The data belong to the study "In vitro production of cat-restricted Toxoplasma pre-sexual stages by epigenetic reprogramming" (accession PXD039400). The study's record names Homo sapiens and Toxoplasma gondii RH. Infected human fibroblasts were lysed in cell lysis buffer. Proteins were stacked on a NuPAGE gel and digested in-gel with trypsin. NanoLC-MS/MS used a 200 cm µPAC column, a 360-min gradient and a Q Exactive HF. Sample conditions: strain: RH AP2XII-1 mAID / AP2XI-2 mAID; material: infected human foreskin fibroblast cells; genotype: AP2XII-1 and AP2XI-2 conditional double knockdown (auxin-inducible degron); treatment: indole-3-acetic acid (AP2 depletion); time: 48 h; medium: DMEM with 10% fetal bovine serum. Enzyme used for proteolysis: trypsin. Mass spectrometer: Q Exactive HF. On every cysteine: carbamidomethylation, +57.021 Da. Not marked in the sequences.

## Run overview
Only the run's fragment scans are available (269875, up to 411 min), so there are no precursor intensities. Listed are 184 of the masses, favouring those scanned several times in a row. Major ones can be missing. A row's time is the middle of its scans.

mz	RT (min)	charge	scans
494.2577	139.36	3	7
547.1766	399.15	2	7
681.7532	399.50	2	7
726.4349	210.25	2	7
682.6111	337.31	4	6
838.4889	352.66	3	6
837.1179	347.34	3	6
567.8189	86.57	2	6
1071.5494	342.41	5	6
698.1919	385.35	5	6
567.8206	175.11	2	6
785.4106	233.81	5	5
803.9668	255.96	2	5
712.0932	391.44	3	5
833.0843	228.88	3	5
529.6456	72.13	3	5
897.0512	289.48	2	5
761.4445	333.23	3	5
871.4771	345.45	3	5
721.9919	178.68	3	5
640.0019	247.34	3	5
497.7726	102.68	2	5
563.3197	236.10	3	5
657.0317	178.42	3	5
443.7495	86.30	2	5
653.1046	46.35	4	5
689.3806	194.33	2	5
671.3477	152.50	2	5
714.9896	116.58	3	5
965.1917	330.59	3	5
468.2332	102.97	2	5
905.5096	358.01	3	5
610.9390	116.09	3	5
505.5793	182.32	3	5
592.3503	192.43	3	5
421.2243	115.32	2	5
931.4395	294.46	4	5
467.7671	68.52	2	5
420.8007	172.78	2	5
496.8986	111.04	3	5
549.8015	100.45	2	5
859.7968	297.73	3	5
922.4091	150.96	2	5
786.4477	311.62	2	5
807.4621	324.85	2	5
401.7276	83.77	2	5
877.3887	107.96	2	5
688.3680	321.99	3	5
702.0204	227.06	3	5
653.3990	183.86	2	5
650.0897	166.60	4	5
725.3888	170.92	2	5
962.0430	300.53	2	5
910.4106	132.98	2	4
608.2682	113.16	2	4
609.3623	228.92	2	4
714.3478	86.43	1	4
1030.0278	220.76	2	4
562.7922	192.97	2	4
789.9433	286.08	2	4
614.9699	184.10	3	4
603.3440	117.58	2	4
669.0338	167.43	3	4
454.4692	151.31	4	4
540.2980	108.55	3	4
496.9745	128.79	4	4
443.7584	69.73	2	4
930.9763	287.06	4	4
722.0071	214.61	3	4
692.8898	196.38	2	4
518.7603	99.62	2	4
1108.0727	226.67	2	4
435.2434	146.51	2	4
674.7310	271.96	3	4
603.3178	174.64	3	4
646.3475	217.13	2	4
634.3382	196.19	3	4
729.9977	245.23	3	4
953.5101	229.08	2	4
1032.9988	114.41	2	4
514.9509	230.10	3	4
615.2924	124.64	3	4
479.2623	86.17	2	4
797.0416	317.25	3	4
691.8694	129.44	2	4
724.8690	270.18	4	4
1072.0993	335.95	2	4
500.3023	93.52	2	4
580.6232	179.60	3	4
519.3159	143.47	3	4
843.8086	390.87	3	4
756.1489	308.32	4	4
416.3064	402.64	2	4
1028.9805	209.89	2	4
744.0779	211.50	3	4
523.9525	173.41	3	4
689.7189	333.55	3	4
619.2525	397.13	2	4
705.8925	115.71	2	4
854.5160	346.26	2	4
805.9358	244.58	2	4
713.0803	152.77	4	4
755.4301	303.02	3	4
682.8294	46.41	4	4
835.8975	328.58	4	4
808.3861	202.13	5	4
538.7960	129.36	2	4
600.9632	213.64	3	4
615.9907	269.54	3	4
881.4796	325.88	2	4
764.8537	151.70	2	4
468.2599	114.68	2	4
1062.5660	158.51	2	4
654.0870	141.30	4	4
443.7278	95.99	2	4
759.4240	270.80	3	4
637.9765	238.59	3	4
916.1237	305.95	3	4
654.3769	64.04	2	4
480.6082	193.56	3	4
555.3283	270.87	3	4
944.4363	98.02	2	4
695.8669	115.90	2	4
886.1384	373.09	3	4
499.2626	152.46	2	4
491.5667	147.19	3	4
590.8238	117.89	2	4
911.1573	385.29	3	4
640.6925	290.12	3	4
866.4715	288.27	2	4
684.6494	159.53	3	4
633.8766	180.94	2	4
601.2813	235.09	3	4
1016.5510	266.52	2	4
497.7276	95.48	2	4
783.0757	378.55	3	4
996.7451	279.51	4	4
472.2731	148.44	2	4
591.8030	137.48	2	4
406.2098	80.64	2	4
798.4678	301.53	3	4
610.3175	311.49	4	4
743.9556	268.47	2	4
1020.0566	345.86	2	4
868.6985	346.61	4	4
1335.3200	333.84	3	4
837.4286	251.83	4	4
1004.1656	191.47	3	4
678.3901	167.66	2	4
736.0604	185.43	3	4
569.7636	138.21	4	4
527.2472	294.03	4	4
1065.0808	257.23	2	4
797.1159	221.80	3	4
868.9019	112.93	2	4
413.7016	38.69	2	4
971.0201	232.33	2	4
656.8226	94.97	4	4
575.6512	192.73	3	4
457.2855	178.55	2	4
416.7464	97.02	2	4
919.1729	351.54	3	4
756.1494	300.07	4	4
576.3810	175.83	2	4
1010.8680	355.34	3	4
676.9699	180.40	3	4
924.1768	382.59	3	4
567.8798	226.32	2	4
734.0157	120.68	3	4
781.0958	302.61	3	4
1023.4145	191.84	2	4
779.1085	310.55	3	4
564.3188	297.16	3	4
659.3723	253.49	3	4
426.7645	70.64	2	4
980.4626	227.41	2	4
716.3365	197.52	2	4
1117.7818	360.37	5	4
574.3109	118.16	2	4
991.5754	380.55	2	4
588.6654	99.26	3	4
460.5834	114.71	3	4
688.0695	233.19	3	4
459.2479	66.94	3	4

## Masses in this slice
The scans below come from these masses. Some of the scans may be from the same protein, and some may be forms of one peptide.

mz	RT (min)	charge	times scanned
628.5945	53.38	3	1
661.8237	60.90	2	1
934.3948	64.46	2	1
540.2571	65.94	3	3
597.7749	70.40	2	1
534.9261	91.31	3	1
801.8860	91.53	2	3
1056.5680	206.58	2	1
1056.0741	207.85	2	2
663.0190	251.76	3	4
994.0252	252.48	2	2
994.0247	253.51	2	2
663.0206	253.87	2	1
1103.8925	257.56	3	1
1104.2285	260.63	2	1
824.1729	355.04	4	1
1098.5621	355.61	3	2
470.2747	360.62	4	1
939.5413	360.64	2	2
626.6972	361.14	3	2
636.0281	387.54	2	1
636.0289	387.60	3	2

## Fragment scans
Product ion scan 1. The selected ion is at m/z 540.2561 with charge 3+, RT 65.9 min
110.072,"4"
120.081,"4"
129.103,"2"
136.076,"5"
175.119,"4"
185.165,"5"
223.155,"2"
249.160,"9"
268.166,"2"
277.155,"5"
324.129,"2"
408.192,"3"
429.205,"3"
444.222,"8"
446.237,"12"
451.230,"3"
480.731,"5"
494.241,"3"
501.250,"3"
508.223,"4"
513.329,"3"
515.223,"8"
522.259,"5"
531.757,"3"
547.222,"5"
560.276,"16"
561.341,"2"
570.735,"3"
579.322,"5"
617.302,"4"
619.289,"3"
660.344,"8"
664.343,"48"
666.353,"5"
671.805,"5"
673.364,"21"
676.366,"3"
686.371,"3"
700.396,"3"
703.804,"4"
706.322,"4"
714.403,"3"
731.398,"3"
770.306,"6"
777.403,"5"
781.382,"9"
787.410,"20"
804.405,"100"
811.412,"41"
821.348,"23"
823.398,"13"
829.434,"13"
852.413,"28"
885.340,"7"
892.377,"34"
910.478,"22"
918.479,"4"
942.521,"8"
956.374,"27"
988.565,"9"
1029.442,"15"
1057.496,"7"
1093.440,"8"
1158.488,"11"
Shortlist:
1) VIAIEHADFDGM[+15.9949]ER (confidence 0.90)
Ion assignments: y1 at 175.119 | y4 at 508.223 | y6 at 770.306 | y7 at 885.340 | y8 at 956.374 | y9 at 1093.440 | y9^2 at 547.222 | y12^2 at 703.804 | y4-64 at 444.222 | y7-64 at 821.348 | y8-64 at 892.377 | y9-64 at 1029.442 | y9-64^2 at 515.223 | y10-64 at 1158.488 | y12-64^2 at 671.805 | a2 at 185.165 | H immonium at 110.072 | F immonium at 120.081

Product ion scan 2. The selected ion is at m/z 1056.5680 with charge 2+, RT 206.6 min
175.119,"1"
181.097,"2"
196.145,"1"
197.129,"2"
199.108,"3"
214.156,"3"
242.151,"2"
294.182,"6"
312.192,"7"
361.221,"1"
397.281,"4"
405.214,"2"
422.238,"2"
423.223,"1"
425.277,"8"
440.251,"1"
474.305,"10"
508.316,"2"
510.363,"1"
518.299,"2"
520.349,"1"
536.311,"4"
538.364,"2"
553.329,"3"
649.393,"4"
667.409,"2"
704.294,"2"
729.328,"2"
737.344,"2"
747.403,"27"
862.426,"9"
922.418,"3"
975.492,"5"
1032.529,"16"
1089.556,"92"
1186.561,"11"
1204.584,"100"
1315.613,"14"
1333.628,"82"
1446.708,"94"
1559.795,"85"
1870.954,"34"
Shortlist:
1) QIPTIILEN[+0.9840]GGLDSADIVSR (confidence 0.99)
Ion assignments: y1 at 175.119 | y3 at 361.221 | y4 at 474.305 | y7 at 747.403 | y8 at 862.426 | y10 at 1032.529 | y11 at 1089.556 | y12 at 1204.584 | y13 at 1333.628 | y14 at 1446.708 | y15 at 1559.795 | b2 at 242.151 | b4 at 440.251 | y12-18 at 1186.561 | y13-18 at 1315.613 | b4-18 at 422.238 | b4-17 at 423.223 | b5-17 at 536.311 | b6-17 at 649.393 | a2 at 214.156 | internal PT-18 at 181.097 | internal PT at 199.108 | internal IPT-18 at 294.182 | internal IPT at 312.192 | internal IPTI at 425.277 | internal PTIIL at 538.364

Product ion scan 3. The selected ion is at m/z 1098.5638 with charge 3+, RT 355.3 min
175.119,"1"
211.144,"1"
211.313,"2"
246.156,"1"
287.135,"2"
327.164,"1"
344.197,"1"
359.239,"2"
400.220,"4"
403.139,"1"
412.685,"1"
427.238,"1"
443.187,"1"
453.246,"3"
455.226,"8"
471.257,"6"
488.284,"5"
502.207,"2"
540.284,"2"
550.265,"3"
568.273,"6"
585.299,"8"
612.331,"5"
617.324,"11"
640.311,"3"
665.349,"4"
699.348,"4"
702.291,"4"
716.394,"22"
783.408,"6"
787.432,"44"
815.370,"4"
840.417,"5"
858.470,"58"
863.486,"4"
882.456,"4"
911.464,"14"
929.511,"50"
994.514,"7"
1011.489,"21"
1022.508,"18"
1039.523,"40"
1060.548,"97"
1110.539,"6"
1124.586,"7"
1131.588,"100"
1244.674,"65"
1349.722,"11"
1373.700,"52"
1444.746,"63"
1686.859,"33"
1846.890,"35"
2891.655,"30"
Shortlist:
1) ASQLANPTGAQPLVVCGGGAAELAMAAAVEELAR (confidence 0.99)
Ion assignments: y1 at 175.119 | y2 at 246.156 | y3 at 359.239 | y4 at 488.284 | y5 at 617.324 | y6 at 716.394 | y7 at 787.432 | y8 at 858.470 | y9 at 929.511 | y10 at 1060.548 | y11 at 1131.588 | y12 at 1244.674 | y13 at 1373.700 | y14 at 1444.746 | y18 at 1686.859 | y19 at 1846.890 | b3 at 287.135 | b4 at 400.220 | b5 at 471.257 | b6 at 585.299 | b8 at 783.408 | b9 at 840.417 | b10 at 911.464 | b11 at 1039.523 | b5-18 at 453.246 | b6-17 at 568.273 | b11-17 at 1022.508 | internal PL at 211.144 | internal PTGAQ at 455.226

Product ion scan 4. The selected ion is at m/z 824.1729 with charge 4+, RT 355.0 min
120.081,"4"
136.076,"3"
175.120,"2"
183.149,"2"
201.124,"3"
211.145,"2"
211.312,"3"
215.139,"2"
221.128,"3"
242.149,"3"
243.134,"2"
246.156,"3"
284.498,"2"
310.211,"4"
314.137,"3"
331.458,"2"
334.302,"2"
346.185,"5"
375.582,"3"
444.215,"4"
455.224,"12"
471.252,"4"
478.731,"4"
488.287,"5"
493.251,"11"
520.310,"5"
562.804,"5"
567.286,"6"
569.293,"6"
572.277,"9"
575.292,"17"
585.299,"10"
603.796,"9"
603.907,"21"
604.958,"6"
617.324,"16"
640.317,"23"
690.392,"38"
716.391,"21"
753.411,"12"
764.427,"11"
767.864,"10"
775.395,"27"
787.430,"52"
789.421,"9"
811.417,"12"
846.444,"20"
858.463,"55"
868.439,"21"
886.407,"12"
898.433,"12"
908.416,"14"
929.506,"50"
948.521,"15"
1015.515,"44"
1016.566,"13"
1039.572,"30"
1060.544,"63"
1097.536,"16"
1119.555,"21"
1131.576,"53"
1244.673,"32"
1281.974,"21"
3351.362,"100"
The same neutral mass as scan 3, at another charge and at about the same time. Recurring here: scan 3's y5, y6, y7, y8, y9, y10, y11 and y12.
Shortlist:
1) ASQLANPTGAQPLVVCGGGAAELAMAAAVEELAR (confidence 0.90)
Ion assignments: y1 at 175.120 | y2 at 246.156 | y4 at 488.287 | y5 at 617.324 | y6 at 716.391 | y7 at 787.430 | y8 at 858.463 | y9 at 929.506 | y10 at 1060.544 | y11 at 1131.576 | y12 at 1244.673 | b5 at 471.252 | b6 at 585.299 | b6-18 at 567.286 | b12-17 at 1119.555 | internal AAV at 242.149 | internal PLV at 310.211 | internal PTGAQ at 455.224

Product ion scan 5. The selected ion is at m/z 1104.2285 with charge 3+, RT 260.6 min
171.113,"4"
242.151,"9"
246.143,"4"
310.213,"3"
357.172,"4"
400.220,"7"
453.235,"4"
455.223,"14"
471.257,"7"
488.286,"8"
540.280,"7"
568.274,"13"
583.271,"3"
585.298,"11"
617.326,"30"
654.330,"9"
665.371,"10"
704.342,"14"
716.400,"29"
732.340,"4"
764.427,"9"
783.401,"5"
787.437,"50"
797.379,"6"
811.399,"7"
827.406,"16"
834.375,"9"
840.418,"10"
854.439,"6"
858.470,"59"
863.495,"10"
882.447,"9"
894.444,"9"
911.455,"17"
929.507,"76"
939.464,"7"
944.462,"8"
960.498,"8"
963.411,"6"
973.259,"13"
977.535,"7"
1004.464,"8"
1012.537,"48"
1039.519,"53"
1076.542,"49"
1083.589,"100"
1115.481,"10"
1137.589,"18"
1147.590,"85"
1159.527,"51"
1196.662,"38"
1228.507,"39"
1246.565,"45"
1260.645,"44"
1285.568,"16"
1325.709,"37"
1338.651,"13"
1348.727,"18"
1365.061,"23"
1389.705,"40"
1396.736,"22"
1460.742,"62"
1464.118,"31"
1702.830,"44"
Shortlist:
1) ASQLANPTGAQPLVVCGGGAAELAM[+15.9949]AAAVEELAR as its M+1 isotope (confidence 0.99)
Ion assignments: y4 at 488.286 | y5 at 617.326 | y6 at 716.400 | y7 at 787.437 | y8 at 858.470 | y9 at 929.507 | y10 at 1076.542 | y11 at 1147.590 | y13 at 1389.705 | y14 at 1460.742 | y18 at 1702.830 | b4 at 400.220 | b5 at 471.257 | b6 at 585.298 | b8 at 783.401 | b9 at 840.418 | b10 at 911.455 | b11 at 1039.519 | b14 at 1348.727 | y11-64 at 1083.589 | y12-64 at 1196.662 | y13-64 at 1325.709 | b6-17 at 568.274 | b10-17 at 894.444 | internal AV at 171.113 | internal QL at 242.151 | internal PLV at 310.213 | internal PTGAQ at 455.223

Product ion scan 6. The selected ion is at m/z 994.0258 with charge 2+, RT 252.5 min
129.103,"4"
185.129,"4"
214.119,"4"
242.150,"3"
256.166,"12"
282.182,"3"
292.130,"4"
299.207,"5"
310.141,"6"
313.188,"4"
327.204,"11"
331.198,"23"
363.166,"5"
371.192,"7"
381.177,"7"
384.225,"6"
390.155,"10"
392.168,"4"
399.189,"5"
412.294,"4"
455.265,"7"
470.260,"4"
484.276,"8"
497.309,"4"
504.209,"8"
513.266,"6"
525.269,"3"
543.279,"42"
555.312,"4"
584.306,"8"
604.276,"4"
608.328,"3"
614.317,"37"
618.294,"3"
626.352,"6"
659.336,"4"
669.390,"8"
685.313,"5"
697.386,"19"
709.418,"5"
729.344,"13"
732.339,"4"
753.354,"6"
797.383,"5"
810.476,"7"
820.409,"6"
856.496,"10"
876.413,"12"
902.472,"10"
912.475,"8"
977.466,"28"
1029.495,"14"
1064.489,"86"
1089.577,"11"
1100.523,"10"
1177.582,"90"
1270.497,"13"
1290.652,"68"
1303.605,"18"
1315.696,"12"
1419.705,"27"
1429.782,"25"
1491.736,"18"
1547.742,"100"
Shortlist:
1) LAAALGAEIISTFDAPDPSK (confidence 0.99)
Ion assignments: y3 at 331.198 | y5 at 543.279 | y6 at 614.317 | y7 at 729.344 | y8 at 876.413 | y9 at 977.466 | y10 at 1064.489 | y11 at 1177.582 | y12 at 1290.652 | y13 at 1419.705 | b2 at 185.129 | b3 at 256.166 | b4 at 327.204 | b6 at 497.309 | b8 at 697.386 | b9 at 810.476 | y1-18 at 129.103 | y3-18 at 313.188 | y5-18 at 525.269 | a4 at 299.207 | internal AAA at 214.119 | internal ALG at 242.150 | internal PDP at 310.141 | internal LGAE at 371.192 | internal APDP at 381.177

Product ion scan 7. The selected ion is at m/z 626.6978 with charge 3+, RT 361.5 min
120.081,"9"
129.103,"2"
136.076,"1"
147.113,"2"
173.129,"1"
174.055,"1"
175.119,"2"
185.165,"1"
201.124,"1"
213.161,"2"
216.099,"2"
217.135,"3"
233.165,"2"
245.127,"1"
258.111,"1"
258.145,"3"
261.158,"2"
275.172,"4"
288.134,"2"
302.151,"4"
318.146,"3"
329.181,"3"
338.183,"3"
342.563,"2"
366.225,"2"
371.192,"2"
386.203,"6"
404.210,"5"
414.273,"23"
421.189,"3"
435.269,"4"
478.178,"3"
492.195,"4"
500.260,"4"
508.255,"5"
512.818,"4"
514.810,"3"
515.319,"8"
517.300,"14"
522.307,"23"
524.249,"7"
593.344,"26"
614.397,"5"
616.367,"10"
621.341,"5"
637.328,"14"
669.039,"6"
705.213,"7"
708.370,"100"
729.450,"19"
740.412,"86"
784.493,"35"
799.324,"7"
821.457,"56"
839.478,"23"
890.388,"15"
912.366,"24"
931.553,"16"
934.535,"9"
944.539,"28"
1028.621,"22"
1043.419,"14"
Shortlist:
1) SLHDALAILSQLVLEQK (confidence 0.99)
Ion assignments: y1 at 147.113 | y2 at 275.172 | y3 at 404.210 | y4 at 517.300 | y5 at 616.367 | y6 at 729.450 | y8 at 944.539 | y15^2 at 839.478 | b2 at 201.124 | b3 at 338.183 | b5 at 524.249 | b6 at 637.328 | b7 at 708.370 | b8 at 821.457 | b9 at 934.535 | y1-18 at 129.103 | y2-17 at 258.145 | y3-18 at 386.203 | a2 at 173.129 | internal LV-28 at 185.165 | internal LV at 213.161 | internal SQ at 216.099 | internal EQ at 258.111 | internal LSQ at 329.181 | internal LEQ at 371.192

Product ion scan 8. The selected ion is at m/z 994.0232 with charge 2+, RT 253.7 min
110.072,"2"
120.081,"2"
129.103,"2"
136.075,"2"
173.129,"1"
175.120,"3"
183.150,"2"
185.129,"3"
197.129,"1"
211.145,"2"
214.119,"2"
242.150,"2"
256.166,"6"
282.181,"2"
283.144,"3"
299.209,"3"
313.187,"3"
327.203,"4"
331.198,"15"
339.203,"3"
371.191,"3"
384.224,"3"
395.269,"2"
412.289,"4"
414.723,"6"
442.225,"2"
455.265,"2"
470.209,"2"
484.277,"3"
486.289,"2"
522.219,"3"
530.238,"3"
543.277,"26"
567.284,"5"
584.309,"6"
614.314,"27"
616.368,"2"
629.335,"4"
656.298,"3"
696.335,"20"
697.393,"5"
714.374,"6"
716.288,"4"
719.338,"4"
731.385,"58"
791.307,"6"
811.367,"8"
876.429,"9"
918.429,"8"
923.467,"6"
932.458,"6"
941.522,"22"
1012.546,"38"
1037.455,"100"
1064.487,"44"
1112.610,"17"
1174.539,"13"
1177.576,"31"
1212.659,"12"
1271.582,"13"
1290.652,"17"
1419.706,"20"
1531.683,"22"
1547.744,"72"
Same precursor as scan 6. Recurring here: scan 6's b8, y3, y5, y6, y10, y11, y12 and y13.
Shortlist:
1) LAAALGAEIISTFDAPDPSK (confidence 0.99)
Ion assignments: y3 at 331.198 | y5 at 543.277 | y6 at 614.314 | y10 at 1064.487 | y11 at 1177.576 | y12 at 1290.652 | y13 at 1419.706 | y15 at 1547.744 | b2 at 185.129 | b3 at 256.166 | b4 at 327.203 | b8 at 697.393 | y1-18 at 129.103 | y3-18 at 313.187 | a4 at 299.209 | internal AAA at 214.119 | internal ALG at 242.150 | internal LGAE at 371.191 | F immonium at 120.081

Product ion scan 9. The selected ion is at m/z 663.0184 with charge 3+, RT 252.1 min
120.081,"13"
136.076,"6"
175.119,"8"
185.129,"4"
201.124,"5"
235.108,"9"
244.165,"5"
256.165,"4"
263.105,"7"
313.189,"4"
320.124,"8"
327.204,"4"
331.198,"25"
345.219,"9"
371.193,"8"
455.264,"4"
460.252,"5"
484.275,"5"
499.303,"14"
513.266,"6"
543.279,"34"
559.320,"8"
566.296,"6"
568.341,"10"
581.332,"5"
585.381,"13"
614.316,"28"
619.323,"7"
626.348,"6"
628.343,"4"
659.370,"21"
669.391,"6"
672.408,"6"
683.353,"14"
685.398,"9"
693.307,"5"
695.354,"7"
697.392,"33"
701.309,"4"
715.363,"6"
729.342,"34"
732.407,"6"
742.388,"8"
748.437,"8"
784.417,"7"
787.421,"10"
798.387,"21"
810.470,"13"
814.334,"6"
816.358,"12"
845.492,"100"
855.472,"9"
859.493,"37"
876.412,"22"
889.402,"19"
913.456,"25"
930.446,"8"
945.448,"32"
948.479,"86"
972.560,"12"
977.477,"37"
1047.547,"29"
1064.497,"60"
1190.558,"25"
Same neutral mass as scan 8, at another charge, but 2 min earlier. Shared peaks include that scan's b2, b3, b4, b8, y3, y5, y6 and y10.
Shortlist:
1) LAAALGAEIISTFDAPDPSK (confidence 0.99)
Ion assignments: y3 at 331.198 | y5 at 543.279 | y6 at 614.316 | y7 at 729.342 | y8 at 876.412 | y10 at 1064.497 | b2 at 185.129 | b3 at 256.165 | b4 at 327.204 | b7 at 568.341 | b8 at 697.392 | b9 at 810.470 | y3-18 at 313.189 | internal LGAE at 371.193 | F immonium at 120.081
Another precursor seems to contribute: AKNEILDEVISLSQVTPK/3 at m/z 662.04, with y2 at 244.165 | y6 at 659.370 | b6 at 669.391 | b7 at 784.417 | y8 at 859.493

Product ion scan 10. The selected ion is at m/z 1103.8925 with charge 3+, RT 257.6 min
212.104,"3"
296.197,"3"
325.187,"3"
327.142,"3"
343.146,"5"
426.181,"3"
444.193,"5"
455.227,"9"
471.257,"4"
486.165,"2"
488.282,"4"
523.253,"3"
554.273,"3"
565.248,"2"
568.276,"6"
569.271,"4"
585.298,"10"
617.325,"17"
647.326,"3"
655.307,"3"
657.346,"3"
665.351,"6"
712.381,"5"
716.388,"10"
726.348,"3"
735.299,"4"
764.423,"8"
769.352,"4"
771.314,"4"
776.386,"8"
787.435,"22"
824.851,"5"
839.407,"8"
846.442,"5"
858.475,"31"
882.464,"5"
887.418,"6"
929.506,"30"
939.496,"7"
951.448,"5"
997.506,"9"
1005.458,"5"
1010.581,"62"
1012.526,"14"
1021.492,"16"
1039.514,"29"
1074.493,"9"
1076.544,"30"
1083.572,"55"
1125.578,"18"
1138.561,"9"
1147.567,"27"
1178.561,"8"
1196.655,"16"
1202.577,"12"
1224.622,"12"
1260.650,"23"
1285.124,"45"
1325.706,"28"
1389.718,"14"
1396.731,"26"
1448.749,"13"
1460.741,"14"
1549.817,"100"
Relative to scan 3, the neutral mass is about 15.99 Da heavier. Shared peaks include scan 3's b6, b11, y4, y5, y6, y7, y8 and y9. Shifted by that mass: scan 3's y10 to 1076.544, y11 to 1147.567, y12 to 1260.650, y14 to 1460.741.
Shortlist:
1) ASQLANPTGAQPLVVCGGGAAELAM[+15.9949]AAAVEELAR (confidence 0.90)
Ion assignments: y4 at 488.282 | y5 at 617.325 | y6 at 716.388 | y7 at 787.435 | y8 at 858.475 | y9 at 929.506 | y10 at 1076.544 | y11 at 1147.567 | y12 at 1260.650 | y13 at 1389.718 | y14 at 1460.741 | b5 at 471.257 | b6 at 585.298 | b11 at 1039.514 | y11-64 at 1083.572 | y12-64 at 1196.655 | y13-64 at 1325.706 | b6-17 at 568.276 | b11-18 at 1021.492 | internal PTGAQ at 455.227

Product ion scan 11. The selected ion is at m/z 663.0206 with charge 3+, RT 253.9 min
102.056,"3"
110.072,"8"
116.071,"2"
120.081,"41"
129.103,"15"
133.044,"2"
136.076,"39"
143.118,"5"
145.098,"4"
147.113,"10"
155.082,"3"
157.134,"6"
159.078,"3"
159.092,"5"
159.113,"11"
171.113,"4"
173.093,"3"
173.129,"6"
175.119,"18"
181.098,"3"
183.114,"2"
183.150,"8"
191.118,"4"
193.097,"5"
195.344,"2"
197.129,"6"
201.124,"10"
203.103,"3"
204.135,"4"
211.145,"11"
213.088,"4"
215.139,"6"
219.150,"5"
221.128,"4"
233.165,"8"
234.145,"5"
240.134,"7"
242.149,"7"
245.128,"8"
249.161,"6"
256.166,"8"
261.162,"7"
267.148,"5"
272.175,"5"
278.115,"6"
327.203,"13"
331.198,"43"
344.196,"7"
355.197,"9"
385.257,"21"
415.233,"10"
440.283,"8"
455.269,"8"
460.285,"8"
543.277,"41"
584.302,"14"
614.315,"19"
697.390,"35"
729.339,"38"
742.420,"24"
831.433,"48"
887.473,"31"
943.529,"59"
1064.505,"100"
The same neutral mass as scan 6, at another charge. Recurring here: that scan's b3, b4, b8, y3, y5, y6 and y7.
Shortlist:
1) LAAALGAEIISTFDAPDPSK (confidence 0.99)
Ion assignments: y1 at 147.113 | y2 at 234.145 | y3 at 331.198 | y5 at 543.277 | y6 at 614.315 | y7 at 729.339 | b3 at 256.166 | b4 at 327.203 | b5 at 440.283 | b8 at 697.390 | y1-18 at 129.103 | a2 at 157.134 | internal LG-28 at 143.118 | internal LG at 171.113 | internal IS-28 at 173.129 | internal IS-18 at 183.114 | internal IS at 201.124 | internal PD at 213.088 | internal ALG at 242.149 | E immonium at 102.056 | F immonium at 120.081

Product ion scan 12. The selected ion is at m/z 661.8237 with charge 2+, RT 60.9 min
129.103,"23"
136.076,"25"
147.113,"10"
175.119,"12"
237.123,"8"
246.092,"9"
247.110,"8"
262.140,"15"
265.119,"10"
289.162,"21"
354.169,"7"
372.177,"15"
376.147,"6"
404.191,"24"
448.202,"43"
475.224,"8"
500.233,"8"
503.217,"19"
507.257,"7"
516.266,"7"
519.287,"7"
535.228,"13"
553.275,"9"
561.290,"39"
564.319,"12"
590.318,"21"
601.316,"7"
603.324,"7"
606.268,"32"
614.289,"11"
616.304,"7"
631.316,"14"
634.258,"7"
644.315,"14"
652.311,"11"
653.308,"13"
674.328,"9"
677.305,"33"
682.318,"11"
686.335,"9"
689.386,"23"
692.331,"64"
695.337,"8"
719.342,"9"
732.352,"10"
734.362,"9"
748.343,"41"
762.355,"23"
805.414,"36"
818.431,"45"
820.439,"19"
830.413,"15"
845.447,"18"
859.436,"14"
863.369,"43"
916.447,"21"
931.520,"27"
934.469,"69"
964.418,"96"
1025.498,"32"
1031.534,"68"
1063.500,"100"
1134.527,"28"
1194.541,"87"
Shortlist:
1) KMEEIMIGEDK (confidence 0.99)
Ion assignments: y1 at 147.113 | y2 at 262.140 | y4 at 448.202 | y5 at 561.290 | y6 at 692.331 | y7 at 805.414 | y9 at 1063.500 | y10 at 1194.541 | b5 at 631.316 | b6 at 762.355 | y1-18 at 129.103 | y8-18 at 916.447 | b5-17 at 614.289 | a6 at 734.362 | prec-17^2 at 653.308 | internal EEI-18 at 354.169 | internal EEI at 372.177 | internal MEEI at 503.217

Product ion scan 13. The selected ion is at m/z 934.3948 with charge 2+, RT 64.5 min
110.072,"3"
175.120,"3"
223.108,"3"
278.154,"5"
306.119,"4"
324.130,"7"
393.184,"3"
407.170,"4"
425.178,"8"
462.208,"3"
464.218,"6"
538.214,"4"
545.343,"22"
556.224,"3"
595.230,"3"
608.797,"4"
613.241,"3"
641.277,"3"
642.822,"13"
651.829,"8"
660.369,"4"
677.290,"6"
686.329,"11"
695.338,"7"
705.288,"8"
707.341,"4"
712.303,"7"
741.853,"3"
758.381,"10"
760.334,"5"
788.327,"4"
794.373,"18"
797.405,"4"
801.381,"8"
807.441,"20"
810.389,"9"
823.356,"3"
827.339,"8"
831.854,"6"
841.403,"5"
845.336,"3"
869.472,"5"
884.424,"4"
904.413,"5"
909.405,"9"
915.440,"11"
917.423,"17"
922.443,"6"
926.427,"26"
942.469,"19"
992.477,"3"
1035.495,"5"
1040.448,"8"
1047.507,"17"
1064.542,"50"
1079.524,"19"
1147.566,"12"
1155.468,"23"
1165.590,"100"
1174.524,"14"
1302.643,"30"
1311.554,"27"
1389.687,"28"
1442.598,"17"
Shortlist:
1) GEHTMGVDMDSGSVADMK as its M+1 isotope (confidence 0.99)
Ion assignments: y2 at 278.154 | y3 at 393.184 | y4 at 464.218 | y7 at 707.341 | y8 at 794.373 | y9 at 909.405 | y10 at 1040.448 | y11 at 1155.468 | y13 at 1311.554 | y14 at 1442.598 | b3 at 324.130 | b4 at 425.178 | b5 at 556.224 | b6 at 613.241 | b7 at 712.303 | b8 at 827.339 | y16-18^2 at 831.854 | b3-18 at 306.119 | b4-18 at 407.170 | b5-18 at 538.214 | b6-18 at 595.230 | H immonium at 110.072

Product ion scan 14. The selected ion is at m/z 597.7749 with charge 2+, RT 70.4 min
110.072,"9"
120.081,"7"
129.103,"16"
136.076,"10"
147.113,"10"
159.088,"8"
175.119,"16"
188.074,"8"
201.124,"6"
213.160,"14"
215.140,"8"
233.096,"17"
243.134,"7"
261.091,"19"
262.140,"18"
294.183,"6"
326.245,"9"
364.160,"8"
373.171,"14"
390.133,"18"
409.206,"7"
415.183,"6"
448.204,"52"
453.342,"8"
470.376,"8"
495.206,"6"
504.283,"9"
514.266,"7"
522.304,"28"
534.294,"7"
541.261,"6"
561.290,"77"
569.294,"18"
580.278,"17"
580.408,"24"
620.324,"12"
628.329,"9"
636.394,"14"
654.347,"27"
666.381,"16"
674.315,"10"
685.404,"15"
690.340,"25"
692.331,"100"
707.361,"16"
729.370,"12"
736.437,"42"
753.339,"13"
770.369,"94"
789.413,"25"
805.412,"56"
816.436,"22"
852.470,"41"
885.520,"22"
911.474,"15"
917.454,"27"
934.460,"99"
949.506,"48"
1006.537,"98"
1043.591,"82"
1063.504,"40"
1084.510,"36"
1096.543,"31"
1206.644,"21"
Compared with scan 12, this peptide measures about 128.10 Da lighter. Recurring here: that scan's y1, y2, y4, y5, y6, y7 and y9.
Shortlist:
1) MEEIMIGEDK (confidence 0.99)
Ion assignments: y1 at 147.113 | y2 at 262.140 | y4 at 448.204 | y5 at 561.290 | y6 at 692.331 | y7 at 805.412 | y8 at 934.460 | y9 at 1063.504 | b2 at 261.091 | b3 at 390.133 | y1-18 at 129.103 | y3-18 at 373.171 | y6-18 at 674.315 | a2 at 233.096 | internal IGED at 415.183

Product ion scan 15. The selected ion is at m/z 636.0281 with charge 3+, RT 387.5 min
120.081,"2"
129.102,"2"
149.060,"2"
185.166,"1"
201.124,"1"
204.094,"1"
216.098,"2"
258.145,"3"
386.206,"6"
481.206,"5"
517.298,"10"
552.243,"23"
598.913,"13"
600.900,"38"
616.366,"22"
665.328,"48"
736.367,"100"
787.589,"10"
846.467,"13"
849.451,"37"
Shortlist:
1) [+27.9949]-SLHDALAILSQLVLEQK (confidence 0.30)
Ion assignments: y4 at 517.298 | y5 at 616.366 | b4 at 481.206 | b5 at 552.243 | b6 at 665.328 | b7 at 736.367 | b8 at 849.451 | y1-18 at 129.102 | y2-17 at 258.145 | y3-18 at 386.206 | a2 at 201.124 | internal SQ at 216.098

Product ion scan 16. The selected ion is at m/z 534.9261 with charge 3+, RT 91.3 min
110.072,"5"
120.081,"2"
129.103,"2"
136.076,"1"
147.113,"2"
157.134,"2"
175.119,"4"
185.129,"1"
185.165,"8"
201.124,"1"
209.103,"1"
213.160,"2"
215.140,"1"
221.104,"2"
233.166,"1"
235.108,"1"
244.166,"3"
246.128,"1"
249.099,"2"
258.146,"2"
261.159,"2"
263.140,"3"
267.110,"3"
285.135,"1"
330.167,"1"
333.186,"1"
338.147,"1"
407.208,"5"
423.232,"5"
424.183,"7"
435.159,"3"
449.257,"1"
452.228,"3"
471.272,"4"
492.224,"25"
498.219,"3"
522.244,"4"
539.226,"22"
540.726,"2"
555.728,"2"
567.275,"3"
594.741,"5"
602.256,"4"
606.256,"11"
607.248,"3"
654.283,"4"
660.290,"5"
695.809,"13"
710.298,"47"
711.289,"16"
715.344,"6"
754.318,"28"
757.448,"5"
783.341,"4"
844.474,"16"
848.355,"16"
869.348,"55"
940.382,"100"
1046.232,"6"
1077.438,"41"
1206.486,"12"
Against scan 1, the neutral mass is about 15.99 Da lighter. Recurring here: that scan's y1. Moved by the same mass: scan 1's y4 to 492.224, y6 to 754.318, y7 to 869.348, y8 to 940.382, y9 to 1077.438.
Shortlist:
1) VIAIEHADFDGMER (confidence 0.99)
Ion assignments: y1 at 175.119 | y4 at 492.224 | y5 at 607.248 | y6 at 754.318 | y7 at 869.348 | y8 at 940.382 | y9 at 1077.438 | y9^2 at 539.226 | y10 at 1206.486 | y11^2 at 660.290 | y12^2 at 695.809 | b2 at 213.160 | y10-18^2 at 594.741 | a2 at 185.165 | internal IA-28 at 157.134 | internal IA at 185.129 | internal HA at 209.103 | internal EH-18 at 249.099 | internal EH at 267.110 | internal EHA at 338.147 | H immonium at 110.072 | F immonium at 120.081

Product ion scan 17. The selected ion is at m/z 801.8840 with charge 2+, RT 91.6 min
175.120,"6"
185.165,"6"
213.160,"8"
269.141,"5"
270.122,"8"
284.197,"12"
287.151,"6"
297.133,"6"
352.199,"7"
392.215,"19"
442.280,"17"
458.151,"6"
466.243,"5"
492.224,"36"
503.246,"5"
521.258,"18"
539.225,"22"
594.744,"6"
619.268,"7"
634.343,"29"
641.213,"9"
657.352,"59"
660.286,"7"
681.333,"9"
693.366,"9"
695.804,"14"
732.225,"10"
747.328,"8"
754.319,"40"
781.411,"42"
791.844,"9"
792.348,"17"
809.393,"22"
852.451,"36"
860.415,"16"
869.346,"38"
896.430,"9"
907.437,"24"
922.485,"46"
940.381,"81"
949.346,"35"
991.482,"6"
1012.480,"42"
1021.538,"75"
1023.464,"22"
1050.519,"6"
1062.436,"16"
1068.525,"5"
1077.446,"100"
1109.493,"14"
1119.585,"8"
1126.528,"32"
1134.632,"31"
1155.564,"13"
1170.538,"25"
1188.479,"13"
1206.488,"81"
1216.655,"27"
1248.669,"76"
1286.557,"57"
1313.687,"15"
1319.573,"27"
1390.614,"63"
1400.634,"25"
Same neutral mass as scan 16, in a different charge state and at about the same time. The peaks in common include scan 16's y6, y7, y8, y9, y9^2, y10, y11^2 and y12^2.
Shortlist:
1) VIAIEHADFDGMER (confidence 0.99)
Ion assignments: y1 at 175.120 | y4 at 492.224 | y6 at 754.319 | y7 at 869.346 | y8 at 940.381 | y9 at 1077.446 | y9^2 at 539.225 | y10 at 1206.488 | y11 at 1319.573 | y11^2 at 660.286 | y12 at 1390.614 | y12^2 at 695.804 | b2 at 213.160 | b3 at 284.197 | y10-18 at 1188.479 | y10-18^2 at 594.744 | a2 at 185.165

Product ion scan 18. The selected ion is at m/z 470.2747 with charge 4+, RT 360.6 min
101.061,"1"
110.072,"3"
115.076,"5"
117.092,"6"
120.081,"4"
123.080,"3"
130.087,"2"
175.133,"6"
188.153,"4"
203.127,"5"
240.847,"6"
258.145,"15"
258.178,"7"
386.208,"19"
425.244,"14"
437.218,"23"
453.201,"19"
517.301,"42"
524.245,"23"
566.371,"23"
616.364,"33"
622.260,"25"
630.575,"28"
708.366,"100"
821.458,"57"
Same neutral mass as scan 7, at another charge. The peaks in common include that scan's b5, b7, b8, y4 and y5.
Shortlist:
1) SLHDALAILSQLVLEQK (confidence 0.90)
Ion assignments: y4 at 517.301 | y5 at 616.364 | b4 at 453.201 | b5 at 524.245 | b7 at 708.366 | b8 at 821.458 | y1-17 at 130.087 | y2-17 at 258.145 | y3-18 at 386.208 | H immonium at 110.072

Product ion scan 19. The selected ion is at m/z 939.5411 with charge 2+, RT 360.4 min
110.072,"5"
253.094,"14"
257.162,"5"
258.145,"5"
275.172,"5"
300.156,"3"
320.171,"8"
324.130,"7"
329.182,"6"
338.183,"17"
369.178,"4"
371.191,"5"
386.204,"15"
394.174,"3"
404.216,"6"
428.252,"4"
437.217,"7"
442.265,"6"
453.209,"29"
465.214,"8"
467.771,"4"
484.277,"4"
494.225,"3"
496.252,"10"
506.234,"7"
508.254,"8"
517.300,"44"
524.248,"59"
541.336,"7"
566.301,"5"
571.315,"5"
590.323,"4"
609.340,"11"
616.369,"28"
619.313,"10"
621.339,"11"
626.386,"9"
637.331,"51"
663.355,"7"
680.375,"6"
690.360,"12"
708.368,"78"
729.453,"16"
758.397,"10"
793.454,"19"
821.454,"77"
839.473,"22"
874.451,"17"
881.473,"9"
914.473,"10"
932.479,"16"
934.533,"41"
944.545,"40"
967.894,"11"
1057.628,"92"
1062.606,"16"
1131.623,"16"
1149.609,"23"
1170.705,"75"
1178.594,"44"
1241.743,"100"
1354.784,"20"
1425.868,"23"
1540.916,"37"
The same neutral mass as scan 18, at another charge and at about the same time. Recurring here: scan 18's b4, b5, b7, b8, y4 and y5.
Shortlist:
1) SLHDALAILSQLVLEQK (confidence 0.99)
Ion assignments: y2 at 275.172 | y3 at 404.216 | y4 at 517.300 | y5 at 616.369 | y6 at 729.453 | y8 at 944.545 | y9 at 1057.628 | y10 at 1170.705 | y11 at 1241.743 | y13 at 1425.868 | y14 at 1540.916 | y15^2 at 839.473 | b3 at 338.183 | b4 at 453.209 | b5 at 524.248 | b6 at 637.331 | b7 at 708.368 | b8 at 821.454 | b9 at 934.533 | b9^2 at 467.771 | y2-18 at 257.162 | y2-17 at 258.145 | y3-18 at 386.204 | b3-18 at 320.171 | b5-18 at 506.234 | b6-18 at 619.313 | b7-18 at 690.360 | b11-18 at 1131.623 | b15-18^2 at 793.454 | a5 at 496.252 | a6 at 609.340 | a7 at 680.375 | internal HD at 253.094 | internal DAL at 300.156 | internal HDA at 324.130 | internal LSQ at 329.182 | internal LEQ at 371.191 | internal SQLV at 428.252 | internal LHDA at 437.217 | internal ILSQ at 442.265 | H immonium at 110.072

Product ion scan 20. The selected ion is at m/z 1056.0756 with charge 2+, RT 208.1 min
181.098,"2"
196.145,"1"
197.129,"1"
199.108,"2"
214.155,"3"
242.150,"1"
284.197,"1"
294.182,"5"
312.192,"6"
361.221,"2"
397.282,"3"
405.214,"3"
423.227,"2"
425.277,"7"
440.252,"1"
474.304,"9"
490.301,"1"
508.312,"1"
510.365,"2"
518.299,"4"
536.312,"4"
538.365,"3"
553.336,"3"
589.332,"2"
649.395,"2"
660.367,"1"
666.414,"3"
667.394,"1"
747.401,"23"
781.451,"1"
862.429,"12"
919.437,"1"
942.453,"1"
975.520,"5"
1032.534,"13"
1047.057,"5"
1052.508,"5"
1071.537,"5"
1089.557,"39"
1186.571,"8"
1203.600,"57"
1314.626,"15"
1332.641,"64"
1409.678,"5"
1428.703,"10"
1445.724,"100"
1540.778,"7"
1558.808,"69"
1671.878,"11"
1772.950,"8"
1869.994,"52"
Relative to scan 2, this peptide measures about 0.98 Da lighter. Shared peaks include that scan's b2, b4, y3, y4, y7, y8, y10 and y11. Shifted by that mass: scan 2's y12 to 1203.600, y13 to 1332.641, y14 to 1445.724, y15 to 1558.808.
Shortlist:
1) QIPTIILENGGLDSADIVSR (confidence 0.99)
Ion assignments: y3 at 361.221 | y4 at 474.304 | y5 at 589.332 | y6 at 660.367 | y7 at 747.401 | y8 at 862.429 | y9 at 975.520 | y10 at 1032.534 | y11 at 1089.557 | y12 at 1203.600 | y13 at 1332.641 | y14 at 1445.724 | y15 at 1558.808 | y17 at 1772.950 | y18 at 1869.994 | b2 at 242.150 | b4 at 440.252 | b5 at 553.336 | b6 at 666.414 | y11-18 at 1071.537 | y12-17 at 1186.571 | y13-18 at 1314.626 | y14-17 at 1428.703 | b4-17 at 423.227 | b5-17 at 536.312 | b6-17 at 649.395 | a2 at 214.155 | internal PT-18 at 181.098 | internal PT at 199.108 | internal IPT-18 at 294.182 | internal IPT at 312.192 | internal IPTI at 425.277 | internal PTIIL at 538.365

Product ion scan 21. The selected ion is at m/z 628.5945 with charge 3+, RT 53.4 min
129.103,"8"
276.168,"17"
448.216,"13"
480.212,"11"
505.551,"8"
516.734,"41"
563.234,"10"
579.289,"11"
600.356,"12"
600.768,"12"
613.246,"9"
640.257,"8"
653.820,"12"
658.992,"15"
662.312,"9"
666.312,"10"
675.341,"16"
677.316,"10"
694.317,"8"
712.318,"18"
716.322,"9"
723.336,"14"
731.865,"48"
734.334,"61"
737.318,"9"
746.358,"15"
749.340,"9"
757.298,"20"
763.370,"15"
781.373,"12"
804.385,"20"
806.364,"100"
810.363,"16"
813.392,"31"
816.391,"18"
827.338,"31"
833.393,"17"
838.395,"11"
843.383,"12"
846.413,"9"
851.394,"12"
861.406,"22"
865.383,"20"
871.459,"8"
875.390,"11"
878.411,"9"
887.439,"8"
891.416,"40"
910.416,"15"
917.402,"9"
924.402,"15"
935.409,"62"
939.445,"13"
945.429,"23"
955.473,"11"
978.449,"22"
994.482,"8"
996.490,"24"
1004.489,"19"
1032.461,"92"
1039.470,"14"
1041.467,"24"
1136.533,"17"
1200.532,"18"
Shortlist:
1) GEHTMGVDMDSGSVADM[+15.9949]K as its M+1 isotope (confidence 0.90)
Ion assignments: y4 at 480.212 | y5 at 579.289 | y6 at 666.312 | y7 at 723.336 | y8 at 810.363 | b6 at 613.246 | b7 at 712.318 | b8 at 827.338 | y1-18 at 129.103

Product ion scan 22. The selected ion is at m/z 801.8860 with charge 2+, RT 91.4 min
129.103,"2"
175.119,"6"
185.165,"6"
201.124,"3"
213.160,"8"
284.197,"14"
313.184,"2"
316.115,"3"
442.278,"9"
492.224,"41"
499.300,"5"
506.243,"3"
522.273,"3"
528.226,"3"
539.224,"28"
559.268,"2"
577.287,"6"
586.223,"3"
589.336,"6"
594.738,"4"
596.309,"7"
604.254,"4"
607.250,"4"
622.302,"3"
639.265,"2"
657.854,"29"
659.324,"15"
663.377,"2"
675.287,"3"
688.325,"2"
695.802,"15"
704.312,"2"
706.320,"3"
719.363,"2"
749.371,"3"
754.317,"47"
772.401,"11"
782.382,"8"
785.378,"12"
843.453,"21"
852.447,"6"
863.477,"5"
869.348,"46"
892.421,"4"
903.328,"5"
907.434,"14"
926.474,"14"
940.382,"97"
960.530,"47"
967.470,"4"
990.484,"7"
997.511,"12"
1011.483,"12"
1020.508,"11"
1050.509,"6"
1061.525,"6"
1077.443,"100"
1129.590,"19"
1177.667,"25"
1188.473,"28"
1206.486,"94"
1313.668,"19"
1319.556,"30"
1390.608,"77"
Same neutral mass as scan 16, in a different charge state and at about the same time. Shared peaks include that scan's y5, y6, y7, y8, y9, y9^2, y10 and y12^2.
Shortlist:
1) VIAIEHADFDGMER (confidence 0.99)
Ion assignments: y1 at 175.119 | y4 at 492.224 | y5 at 607.250 | y6 at 754.317 | y7 at 869.348 | y8 at 940.382 | y9 at 1077.443 | y9^2 at 539.224 | y10 at 1206.486 | y11 at 1319.556 | y12 at 1390.608 | y12^2 at 695.802 | b2 at 213.160 | b3 at 284.197 | b6 at 663.377 | y10-18 at 1188.473 | y10-18^2 at 594.738 | a2 at 185.165
Another precursor seems to contribute: DIADEAM[+15.9949]AICPQVR/2 at m/z 802.88, with y4 at 499.300 | y7 at 843.453 | y8 at 990.484 | y9 at 1061.525

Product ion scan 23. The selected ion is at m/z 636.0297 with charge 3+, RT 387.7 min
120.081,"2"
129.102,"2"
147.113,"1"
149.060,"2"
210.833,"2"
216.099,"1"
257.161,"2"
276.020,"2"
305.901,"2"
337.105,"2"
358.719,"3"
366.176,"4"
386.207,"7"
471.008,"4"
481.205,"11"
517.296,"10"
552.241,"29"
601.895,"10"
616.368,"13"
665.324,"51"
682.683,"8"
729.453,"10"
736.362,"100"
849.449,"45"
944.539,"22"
Relative to scan 7, this peptide measures about 28.00 Da heavier. Recurring here: scan 7's y1, y4, y5, y6 and y8. Shifted by that mass: scan 7's b3 to 366.176, b5 to 552.241, b6 to 665.324, b7 to 736.362, b8 to 849.449.
Shortlist:
1) [+27.9949]-SLHDALAILSQLVLEQK (confidence 0.80)
2) S[+27.9949]LHDALAILSQLVLEQK (confidence 0.05)
Ion assignments (top candidate): y1 at 147.113 | y4 at 517.296 | y5 at 616.368 | y6 at 729.453 | y8 at 944.539 | b3 at 366.176 | b4 at 481.205 | b5 at 552.241 | b6 at 665.324 | b7 at 736.362 | b8 at 849.449 | y1-18 at 129.102 | y2-18 at 257.161 | y3-18 at 386.207 | internal SQ at 216.099

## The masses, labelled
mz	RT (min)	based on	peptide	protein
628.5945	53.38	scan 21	GEHTMGVDMDSGSVADM[+15.9949]K as its M+1 isotope	CCT-beta (A0A125YLE5)
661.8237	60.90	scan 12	KMEEIMIGEDK	CCT-beta (A0A125YLE5)
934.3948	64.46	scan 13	GEHTMGVDMDSGSVADMK as its M+1 isotope	CCT-beta (A0A125YLE5)
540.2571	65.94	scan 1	VIAIEHADFDGM[+15.9949]ER	CCT-beta (A0A125YLE5)
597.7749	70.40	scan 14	MEEIMIGEDK	CCT-beta (A0A125YLE5)
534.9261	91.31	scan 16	VIAIEHADFDGMER	CCT-beta (A0A125YLE5)
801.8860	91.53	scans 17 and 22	VIAIEHADFDGMER	CCT-beta (A0A125YLE5)
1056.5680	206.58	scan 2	QIPTIILEN[+0.9840]GGLDSADIVSR	CCT-beta (A0A125YLE5)
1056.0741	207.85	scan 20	QIPTIILENGGLDSADIVSR	CCT-beta (A0A125YLE5)
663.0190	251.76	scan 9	LAAALGAEIISTFDAPDPSK	CCT-beta (A0A125YLE5)
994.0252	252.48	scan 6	LAAALGAEIISTFDAPDPSK	CCT-beta (A0A125YLE5)
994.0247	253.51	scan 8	LAAALGAEIISTFDAPDPSK	CCT-beta (A0A125YLE5)
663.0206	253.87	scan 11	LAAALGAEIISTFDAPDPSK	CCT-beta (A0A125YLE5)
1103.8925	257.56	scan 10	ASQLANPTGAQPLVVCGGGAAELAM[+15.9949]AAAVEELAR	CCT-beta (A0A125YLE5)
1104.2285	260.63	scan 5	ASQLANPTGAQPLVVCGGGAAELAM[+15.9949]AAAVEELAR as its M+1 isotope	CCT-beta (A0A125YLE5)
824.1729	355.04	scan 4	ASQLANPTGAQPLVVCGGGAAELAMAAAVEELAR	CCT-beta (A0A125YLE5)
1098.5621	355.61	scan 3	ASQLANPTGAQPLVVCGGGAAELAMAAAVEELAR	CCT-beta (A0A125YLE5)
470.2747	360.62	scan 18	SLHDALAILSQLVLEQK	CCT-beta (A0A125YLE5)
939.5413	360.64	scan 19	SLHDALAILSQLVLEQK	CCT-beta (A0A125YLE5)
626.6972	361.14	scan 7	SLHDALAILSQLVLEQK	CCT-beta (A0A125YLE5)
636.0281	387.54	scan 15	[+27.9949]-SLHDALAILSQLVLEQK (only a guess)	CCT-beta (A0A125YLE5), if the peptide is right
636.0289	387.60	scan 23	[+27.9949]-SLHDALAILSQLVLEQK (site uncertain)	CCT-beta (A0A125YLE5)

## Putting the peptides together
- Scans 1, 2, 3, 4, 5, 6, 7, 8, 9, 10, 11, 12, 13, 14, 16, 17, 18, 19, 20, 21, 22 and 23: 8 peptides of CCT-beta (BN1205_103530, A0A125YLE5, Toxoplasma gondii). These scans cover residues 312-345, 351-361, 392-408, 430-463, 482-501 and 509-526 of its 568 residues. Scan 15 may belong here too.